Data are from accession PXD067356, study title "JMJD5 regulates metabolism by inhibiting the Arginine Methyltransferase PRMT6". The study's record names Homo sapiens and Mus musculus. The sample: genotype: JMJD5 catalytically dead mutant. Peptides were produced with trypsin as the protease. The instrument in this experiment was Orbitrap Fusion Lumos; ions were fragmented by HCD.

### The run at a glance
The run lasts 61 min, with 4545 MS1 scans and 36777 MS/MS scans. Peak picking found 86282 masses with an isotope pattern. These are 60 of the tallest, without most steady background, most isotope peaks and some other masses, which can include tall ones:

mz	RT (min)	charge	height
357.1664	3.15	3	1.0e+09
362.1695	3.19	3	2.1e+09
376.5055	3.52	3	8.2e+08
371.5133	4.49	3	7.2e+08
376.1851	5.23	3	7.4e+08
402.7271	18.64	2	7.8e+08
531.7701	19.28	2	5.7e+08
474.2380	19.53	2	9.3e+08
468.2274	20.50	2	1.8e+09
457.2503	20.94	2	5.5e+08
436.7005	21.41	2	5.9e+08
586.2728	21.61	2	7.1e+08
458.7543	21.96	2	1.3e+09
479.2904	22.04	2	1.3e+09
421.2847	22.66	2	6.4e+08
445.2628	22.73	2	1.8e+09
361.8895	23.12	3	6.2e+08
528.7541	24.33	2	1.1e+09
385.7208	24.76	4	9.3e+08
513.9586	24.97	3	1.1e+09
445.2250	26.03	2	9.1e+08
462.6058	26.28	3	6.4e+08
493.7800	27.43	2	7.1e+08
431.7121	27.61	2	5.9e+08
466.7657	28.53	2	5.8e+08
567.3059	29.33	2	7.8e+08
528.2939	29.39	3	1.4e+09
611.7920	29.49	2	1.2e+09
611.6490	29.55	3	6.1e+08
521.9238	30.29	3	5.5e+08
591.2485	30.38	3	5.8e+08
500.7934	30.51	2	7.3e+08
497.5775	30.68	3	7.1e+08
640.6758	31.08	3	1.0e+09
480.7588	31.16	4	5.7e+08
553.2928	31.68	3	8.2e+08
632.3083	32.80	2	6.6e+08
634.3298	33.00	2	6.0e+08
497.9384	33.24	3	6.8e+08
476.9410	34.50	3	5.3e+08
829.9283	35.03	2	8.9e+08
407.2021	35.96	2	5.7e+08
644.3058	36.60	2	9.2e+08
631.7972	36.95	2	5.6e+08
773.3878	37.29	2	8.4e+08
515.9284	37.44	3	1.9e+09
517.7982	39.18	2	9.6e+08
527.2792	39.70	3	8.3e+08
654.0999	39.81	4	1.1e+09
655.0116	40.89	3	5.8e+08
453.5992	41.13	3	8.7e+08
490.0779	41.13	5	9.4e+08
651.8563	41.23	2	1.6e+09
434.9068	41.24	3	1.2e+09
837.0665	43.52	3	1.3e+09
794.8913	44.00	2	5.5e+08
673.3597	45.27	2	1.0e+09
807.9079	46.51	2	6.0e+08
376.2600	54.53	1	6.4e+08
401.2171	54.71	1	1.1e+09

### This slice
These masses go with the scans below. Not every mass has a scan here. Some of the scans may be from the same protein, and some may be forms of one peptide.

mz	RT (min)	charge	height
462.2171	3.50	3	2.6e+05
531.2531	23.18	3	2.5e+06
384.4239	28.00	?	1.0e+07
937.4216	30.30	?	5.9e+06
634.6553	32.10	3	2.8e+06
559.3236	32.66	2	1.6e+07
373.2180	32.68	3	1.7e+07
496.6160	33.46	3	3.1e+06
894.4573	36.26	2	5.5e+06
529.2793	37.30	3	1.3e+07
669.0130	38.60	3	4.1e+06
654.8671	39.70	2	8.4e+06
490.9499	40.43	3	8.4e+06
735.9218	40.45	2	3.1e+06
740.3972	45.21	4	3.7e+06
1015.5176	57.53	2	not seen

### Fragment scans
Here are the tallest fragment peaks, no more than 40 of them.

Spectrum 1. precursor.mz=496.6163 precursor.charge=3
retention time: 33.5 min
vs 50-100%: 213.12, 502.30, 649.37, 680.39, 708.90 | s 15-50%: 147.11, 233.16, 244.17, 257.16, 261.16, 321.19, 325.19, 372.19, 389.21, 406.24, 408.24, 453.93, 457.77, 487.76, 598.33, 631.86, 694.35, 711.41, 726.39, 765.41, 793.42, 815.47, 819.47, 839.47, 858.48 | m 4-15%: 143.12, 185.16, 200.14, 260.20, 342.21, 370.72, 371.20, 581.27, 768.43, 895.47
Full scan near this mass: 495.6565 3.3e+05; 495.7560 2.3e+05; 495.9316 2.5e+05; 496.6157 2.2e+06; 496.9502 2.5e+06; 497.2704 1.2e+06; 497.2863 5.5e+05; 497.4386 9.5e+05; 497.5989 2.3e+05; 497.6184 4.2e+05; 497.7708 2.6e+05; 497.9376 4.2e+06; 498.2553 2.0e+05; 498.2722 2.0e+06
Assignment: AGPSRTVGLFLQGGK
Assignment confidence: 99%
Ion assignments: 147.11 -> y1 | 261.16 -> y3 | 325.19 -> y6(2+) | 371.20 -> y4-18 | 372.19 -> y4-17 | 389.21 -> y4 | 453.93 -> y13(3+) | 502.30 -> y5 | 598.33 -> internal-PSRTVG | 631.86 -> y12(2+) | 649.37 -> y6 | 680.39 -> y13(2+) | 708.90 -> y14(2+) | 726.39 -> b8 | 819.47 -> y8 | 839.47 -> b9

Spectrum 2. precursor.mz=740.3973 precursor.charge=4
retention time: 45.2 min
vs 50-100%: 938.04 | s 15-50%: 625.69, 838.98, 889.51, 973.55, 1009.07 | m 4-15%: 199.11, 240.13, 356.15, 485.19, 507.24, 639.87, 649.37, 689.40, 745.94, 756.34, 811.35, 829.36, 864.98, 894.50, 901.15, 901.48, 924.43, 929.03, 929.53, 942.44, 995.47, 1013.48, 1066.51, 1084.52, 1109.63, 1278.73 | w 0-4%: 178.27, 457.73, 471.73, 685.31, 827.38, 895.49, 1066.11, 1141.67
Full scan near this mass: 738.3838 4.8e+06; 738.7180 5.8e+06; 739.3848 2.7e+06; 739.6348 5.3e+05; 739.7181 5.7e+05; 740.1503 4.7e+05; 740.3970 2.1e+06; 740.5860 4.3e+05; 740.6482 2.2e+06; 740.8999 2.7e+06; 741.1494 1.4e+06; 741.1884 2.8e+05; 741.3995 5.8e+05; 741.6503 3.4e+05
Assignment: EKPEEESLAAPTWLVHLQQVERQIK
Assignment confidence: 90%
Ion assignments: 199.11 -> internal-PT | 240.13 -> b2-18 | 356.15 -> internal-PEE | 471.73 -> b8(2+) | 485.19 -> internal-PEEE | 507.24 -> b9(2+) | 625.69 -> y15(3+) | 639.87 -> y10(2+) | 649.37 -> y16(3+) | 685.31 -> internal-PEEESL | 689.40 -> y11(2+) | 745.94 -> y12(2+) | 811.35 -> b7-18 | 829.36 -> b7 | 838.98 -> y13(2+) | 889.51 -> y14(2+) | 901.15 -> y23(3+) | 901.48 -> y23(3+) 13C | 924.43 -> b8-18 | 929.03 -> y15-18(2+) | 929.53 -> y15-17(2+) | 938.04 -> y15(2+) | 942.44 -> b8 | 973.55 -> y16(2+) | 995.47 -> b9-18 | 1009.07 -> y17(2+) | 1013.48 -> b9 | 1066.51 -> b10-18 | 1084.52 -> b10 | 1141.67 -> y9 | 1278.73 -> y10

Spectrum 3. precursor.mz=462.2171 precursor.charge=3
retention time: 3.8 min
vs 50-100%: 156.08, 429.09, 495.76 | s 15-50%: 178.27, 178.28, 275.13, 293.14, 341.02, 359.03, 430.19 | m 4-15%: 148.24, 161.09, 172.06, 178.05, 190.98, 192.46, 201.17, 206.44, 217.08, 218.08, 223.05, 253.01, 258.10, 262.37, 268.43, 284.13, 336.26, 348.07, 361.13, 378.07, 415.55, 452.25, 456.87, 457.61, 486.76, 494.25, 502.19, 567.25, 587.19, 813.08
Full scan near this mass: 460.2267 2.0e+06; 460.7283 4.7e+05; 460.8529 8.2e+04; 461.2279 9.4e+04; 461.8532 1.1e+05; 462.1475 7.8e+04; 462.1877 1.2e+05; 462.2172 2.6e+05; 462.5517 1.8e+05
Assignment: unknown

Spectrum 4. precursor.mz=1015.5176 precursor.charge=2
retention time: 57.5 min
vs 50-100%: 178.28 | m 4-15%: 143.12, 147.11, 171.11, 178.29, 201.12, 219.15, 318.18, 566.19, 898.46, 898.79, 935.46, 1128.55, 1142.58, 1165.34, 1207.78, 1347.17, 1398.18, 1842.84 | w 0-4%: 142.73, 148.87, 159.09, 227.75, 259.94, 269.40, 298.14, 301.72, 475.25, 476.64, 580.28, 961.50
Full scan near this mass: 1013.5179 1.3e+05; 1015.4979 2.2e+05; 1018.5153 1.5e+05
Assignment: no peptide assigned

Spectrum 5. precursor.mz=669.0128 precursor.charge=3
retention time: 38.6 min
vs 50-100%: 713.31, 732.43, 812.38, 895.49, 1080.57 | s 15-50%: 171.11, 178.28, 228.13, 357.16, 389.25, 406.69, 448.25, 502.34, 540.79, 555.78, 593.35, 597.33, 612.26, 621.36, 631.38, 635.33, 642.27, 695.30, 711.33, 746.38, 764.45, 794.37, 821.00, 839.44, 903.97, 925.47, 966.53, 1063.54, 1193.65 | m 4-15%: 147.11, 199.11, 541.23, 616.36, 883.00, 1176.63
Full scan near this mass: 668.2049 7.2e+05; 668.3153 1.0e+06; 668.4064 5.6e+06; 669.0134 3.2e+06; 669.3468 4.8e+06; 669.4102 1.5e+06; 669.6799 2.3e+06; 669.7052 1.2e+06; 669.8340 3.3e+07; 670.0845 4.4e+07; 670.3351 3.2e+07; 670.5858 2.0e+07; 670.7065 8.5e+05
Assignment: TPEDAQAVINAYTEINKK
Assignment confidence: 95%
Ion assignments: 147.11 -> y1 | 171.11 -> a2 | 199.11 -> b2 | 228.13 -> internal-IN | 389.25 -> y3 | 448.25 -> y7(2+) | 502.34 -> y4 | 540.79 -> y9(2+) | 541.23 -> internal-PEDAQ | 597.33 -> y10(2+) | 612.26 -> internal-PEDAQA | 631.38 -> y5 | 635.33 -> y17(3+) | 642.27 -> b6 | 695.30 -> b7-18 | 713.31 -> b7 | 732.43 -> y6 | 794.37 -> b8-18 | 812.38 -> b8 | 839.44 -> y15(2+) | 895.49 -> y7 | 903.97 -> y16(2+) | 925.47 -> b9 | 966.53 -> y8 | 1063.54 -> y9-17 | 1080.57 -> y9 | 1176.63 -> y10-17 | 1193.65 -> y10

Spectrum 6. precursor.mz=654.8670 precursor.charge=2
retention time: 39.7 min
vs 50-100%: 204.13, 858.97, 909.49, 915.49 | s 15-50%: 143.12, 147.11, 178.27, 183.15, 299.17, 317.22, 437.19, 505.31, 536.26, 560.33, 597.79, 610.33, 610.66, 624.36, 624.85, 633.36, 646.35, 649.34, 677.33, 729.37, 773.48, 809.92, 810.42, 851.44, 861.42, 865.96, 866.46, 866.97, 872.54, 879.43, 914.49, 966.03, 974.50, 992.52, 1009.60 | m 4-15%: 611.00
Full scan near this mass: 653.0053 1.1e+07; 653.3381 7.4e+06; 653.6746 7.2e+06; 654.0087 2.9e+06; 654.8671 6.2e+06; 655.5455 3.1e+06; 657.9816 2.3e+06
Assignment: (+43.01)-QQHVIETLIGK
Assignment confidence: 85%
Competing matches: something unlisted 15%
Ion assignments: 147.11 -> y1 | 204.13 -> y2 | 317.22 -> y3 | 437.19 -> b3 | 505.31 -> y9(2+) | 536.26 -> b4 | 560.33 -> y10-18(2+) | 646.35 -> precursor-17(2+) | 649.34 -> b5 | 773.48 -> y7 | 851.44 -> a7 | 861.42 -> b7-18 | 872.54 -> y8 | 879.43 -> b7 | 974.50 -> b8-18 | 992.52 -> b8 | 1009.60 -> y9

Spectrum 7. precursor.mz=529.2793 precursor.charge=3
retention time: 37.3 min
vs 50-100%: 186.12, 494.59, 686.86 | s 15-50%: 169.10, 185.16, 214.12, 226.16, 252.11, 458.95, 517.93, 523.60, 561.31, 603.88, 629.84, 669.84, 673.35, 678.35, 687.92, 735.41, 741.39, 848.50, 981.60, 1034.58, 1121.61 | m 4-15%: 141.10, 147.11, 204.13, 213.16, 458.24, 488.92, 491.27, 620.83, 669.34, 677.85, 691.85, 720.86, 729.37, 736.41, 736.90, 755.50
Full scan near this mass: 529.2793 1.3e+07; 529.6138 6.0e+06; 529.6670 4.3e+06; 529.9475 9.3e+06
Assignment: NVNHSWIERVFGK
Assignment confidence: 99%
Ion assignments: 147.11 -> y1 | 186.12 -> a2 | 204.13 -> y2 | 214.12 -> b2 | 252.11 -> internal-NH | 458.24 -> y11(3+) | 491.27 -> y12(3+) | 523.60 -> precursor-17(3+) | 561.31 -> y9(2+) | 620.83 -> y10-18(2+) | 629.84 -> y10(2+) | 677.85 -> y11-18(2+) | 678.35 -> y11-17(2+) | 686.86 -> y11(2+) | 691.85 -> b11(2+) | 735.41 -> y6 | 848.50 -> y7 | 1034.58 -> y8 | 1121.61 -> y9

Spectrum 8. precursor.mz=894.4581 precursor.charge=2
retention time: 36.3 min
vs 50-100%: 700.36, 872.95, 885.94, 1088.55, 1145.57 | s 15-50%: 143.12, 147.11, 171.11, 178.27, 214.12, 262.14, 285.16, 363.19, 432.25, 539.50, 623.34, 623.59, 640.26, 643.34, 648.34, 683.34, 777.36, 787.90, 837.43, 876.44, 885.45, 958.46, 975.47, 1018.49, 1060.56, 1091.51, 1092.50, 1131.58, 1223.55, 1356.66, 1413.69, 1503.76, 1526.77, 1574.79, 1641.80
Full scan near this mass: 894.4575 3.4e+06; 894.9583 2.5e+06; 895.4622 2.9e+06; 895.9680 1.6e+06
Assignment: (+43.01)-AVANTMRTSLGPNGLDK
Assignment confidence: 80%
Competing matches: something unlisted 20%
Ion assignments: 143.12 -> internal-VA-28 | 147.11 -> y1 | 171.11 -> internal-VA | 214.12 -> b2 | 262.14 -> y2 | 285.16 -> b3 | 432.25 -> y4 | 643.34 -> y6 | 683.34 -> y7-17 | 700.36 -> y7 | 787.90 -> y15(2+) | 837.43 -> y16(2+) | 885.45 -> precursor-18(2+) | 885.94 -> precursor-17(2+) | 975.47 -> b9 | 1060.56 -> a10 | 1088.55 -> b10 | 1145.57 -> b11 | 1356.66 -> b13 | 1413.69 -> b14 | 1503.76 -> y14 | 1526.77 -> b15 | 1574.79 -> y15 | 1641.80 -> b16

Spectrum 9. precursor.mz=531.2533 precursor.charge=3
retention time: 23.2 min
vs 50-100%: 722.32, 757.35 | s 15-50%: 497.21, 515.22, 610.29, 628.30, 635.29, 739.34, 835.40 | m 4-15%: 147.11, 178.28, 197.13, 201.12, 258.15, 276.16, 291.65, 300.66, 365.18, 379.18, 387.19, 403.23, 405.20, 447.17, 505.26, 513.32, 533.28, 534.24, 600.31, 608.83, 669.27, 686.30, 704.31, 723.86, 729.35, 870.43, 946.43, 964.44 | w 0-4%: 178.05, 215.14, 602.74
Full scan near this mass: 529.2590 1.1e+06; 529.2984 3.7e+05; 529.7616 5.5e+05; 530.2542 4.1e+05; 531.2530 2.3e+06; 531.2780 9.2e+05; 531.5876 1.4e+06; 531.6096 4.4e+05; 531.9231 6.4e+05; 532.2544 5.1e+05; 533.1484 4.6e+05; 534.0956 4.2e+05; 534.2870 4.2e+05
Assignment: ENRDIEISTEEEK
Assignment confidence: 99%
Ion assignments: 147.11 -> y1 | 201.12 -> internal-IS | 258.15 -> y2-18 | 276.16 -> y2 | 379.18 -> b6(2+) | 387.19 -> y3-18 | 405.20 -> y3 | 447.17 -> internal-STEE | 497.21 -> b4-18 | 515.22 -> b4 | 534.24 -> y4 | 600.31 -> a5 | 610.29 -> b5-18 | 628.30 -> b5 | 635.29 -> y5 | 704.31 -> y6-18 | 722.32 -> y6 | 729.35 -> a6 | 739.34 -> b6-18 | 757.35 -> b6 | 835.40 -> y7 | 870.43 -> b7 | 946.43 -> y8-18 | 964.44 -> y8

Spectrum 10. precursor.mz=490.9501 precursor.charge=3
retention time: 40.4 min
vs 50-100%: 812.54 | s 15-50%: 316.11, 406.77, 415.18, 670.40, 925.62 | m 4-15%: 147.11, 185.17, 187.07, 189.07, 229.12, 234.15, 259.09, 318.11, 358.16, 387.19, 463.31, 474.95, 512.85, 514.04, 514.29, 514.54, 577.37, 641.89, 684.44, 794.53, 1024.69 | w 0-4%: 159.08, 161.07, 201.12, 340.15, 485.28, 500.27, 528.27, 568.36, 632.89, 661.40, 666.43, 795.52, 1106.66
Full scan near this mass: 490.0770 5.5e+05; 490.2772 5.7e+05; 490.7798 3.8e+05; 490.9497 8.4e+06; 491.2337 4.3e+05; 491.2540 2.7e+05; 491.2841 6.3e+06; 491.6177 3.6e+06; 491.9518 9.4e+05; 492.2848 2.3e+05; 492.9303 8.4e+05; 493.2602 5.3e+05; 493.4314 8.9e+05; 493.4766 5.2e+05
Assignment: MGEEVIPLRVLSK
Assignment confidence: 99%
Ion assignments: 147.11 -> y1 | 159.08 -> internal-GE-28 | 161.07 -> a2 | 187.07 -> internal-GE | 189.07 -> b2 | 201.12 -> internal-LS | 229.12 -> internal-EV | 234.15 -> y2 | 259.09 -> internal-EE | 316.11 -> internal-GEE | 318.11 -> b3 | 340.15 -> internal-EEV-18 | 358.16 -> internal-EEV | 406.77 -> y7(2+) | 415.18 -> internal-GEEV | 463.31 -> y8(2+) | 485.28 -> precursor-17(3+) | 512.85 -> y9(2+) | 568.36 -> y10-18(2+) | 577.37 -> y10(2+) | 632.89 -> y11-18(2+) | 641.89 -> y11(2+) | 661.40 -> y12-18(2+) | 666.43 -> internal-PLRVLS | 670.40 -> y12(2+) | 794.53 -> y7-18 | 795.52 -> y7-17 | 812.54 -> y7 | 925.62 -> y8 | 1024.69 -> y9

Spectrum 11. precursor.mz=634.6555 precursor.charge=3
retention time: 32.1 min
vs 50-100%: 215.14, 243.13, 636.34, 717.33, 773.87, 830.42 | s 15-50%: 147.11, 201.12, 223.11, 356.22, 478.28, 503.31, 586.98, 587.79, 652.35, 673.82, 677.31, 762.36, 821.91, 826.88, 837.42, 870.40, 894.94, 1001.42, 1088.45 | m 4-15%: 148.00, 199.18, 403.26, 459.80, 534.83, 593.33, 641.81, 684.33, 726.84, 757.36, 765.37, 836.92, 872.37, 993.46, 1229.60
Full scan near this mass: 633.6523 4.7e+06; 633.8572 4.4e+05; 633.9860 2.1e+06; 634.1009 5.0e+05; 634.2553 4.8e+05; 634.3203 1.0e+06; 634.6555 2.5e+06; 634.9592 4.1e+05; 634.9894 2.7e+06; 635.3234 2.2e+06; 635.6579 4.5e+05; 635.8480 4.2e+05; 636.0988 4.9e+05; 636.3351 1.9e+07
Assignment: LEILSGDHEQRYWQK
Assignment confidence: 99%
Ion assignments: 147.11 -> y1 | 201.12 -> internal-LS | 215.14 -> a2 | 243.13 -> b2 | 356.22 -> b3 | 587.79 -> y8(2+) | 673.82 -> y10(2+) | 717.33 -> y11(2+) | 765.37 -> y12-17(2+) | 773.87 -> y12(2+) | 821.91 -> y13-17(2+) | 830.42 -> y13(2+) | 894.94 -> y14(2+)

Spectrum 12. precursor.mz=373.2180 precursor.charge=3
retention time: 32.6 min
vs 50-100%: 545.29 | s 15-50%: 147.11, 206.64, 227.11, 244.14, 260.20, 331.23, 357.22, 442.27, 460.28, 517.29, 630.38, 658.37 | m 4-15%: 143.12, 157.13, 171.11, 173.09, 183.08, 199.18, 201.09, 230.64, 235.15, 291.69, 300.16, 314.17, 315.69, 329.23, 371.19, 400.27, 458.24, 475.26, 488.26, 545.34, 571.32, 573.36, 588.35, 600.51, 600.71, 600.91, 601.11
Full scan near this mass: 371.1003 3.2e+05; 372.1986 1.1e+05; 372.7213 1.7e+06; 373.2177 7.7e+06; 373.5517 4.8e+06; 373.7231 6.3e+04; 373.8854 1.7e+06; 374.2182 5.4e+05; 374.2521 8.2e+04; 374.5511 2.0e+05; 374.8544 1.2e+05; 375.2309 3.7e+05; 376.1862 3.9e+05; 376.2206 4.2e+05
Assignment: SRLMGLEALK
Assignment confidence: 99%
Ion assignments: 143.12 -> internal-GL-28 | 147.11 -> y1 | 171.11 -> internal-GL | 173.09 -> internal-EA-28 | 183.08 -> internal-EA-18 | 201.09 -> internal-EA | 227.11 -> b2-17 | 230.64 -> y4(2+) | 244.14 -> b2 | 260.20 -> y2 | 300.16 -> internal-GLE | 314.17 -> internal-LEA | 315.69 -> y6(2+) | 329.23 -> a3 | 331.23 -> y3 | 357.22 -> b3 | 371.19 -> internal-GLEA | 442.27 -> y4-18 | 460.28 -> y4 | 488.26 -> b4 | 517.29 -> a5 | 545.29 -> b5 | 573.36 -> y5 | 630.38 -> y6 | 658.37 -> b6

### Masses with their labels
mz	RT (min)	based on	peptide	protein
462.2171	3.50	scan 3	unassigned	-
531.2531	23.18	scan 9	ENRDIEISTEEEK	LARP7
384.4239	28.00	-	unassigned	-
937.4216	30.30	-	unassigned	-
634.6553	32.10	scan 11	LEILSGDHEQRYWQK	LARP7
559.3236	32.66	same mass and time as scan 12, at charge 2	SRLMGLEALK	CCT5
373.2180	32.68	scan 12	SRLMGLEALK	CCT5
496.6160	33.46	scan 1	AGPSRTVGLFLQGGK	GPD2
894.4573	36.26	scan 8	(+43.01)-AVANTMRTSLGPNGLDK (uncertain)	CCT5, if the peptide is right
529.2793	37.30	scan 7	NVNHSWIERVFGK	LARP7
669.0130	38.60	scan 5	TPEDAQAVINAYTEINKK	LARP7
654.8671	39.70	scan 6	(+43.01)-QQHVIETLIGK	CCT5
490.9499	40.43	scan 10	MGEEVIPLRVLSK	LARP7
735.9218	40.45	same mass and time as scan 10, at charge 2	MGEEVIPLRVLSK	LARP7
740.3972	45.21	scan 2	EKPEEESLAAPTWLVHLQQVERQIK	SEC16A
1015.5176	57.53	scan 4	unassigned	-

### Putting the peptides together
- Scans 5, 7, 9, 10 and 11: 5 peptides of La-related protein 7 (LARP7, Q4G0J3). These scans cover residues 135-147, 330-342, 369-381, 499-516 and 521-535 of its 582 residues.
- Scans 6 and 12: 2 peptides of T-complex protein 1 subunit epsilon (CCT5, P48643). These scans cover residues 26-35 and 503-513 of its 541 residues. Scan 8 may belong here too.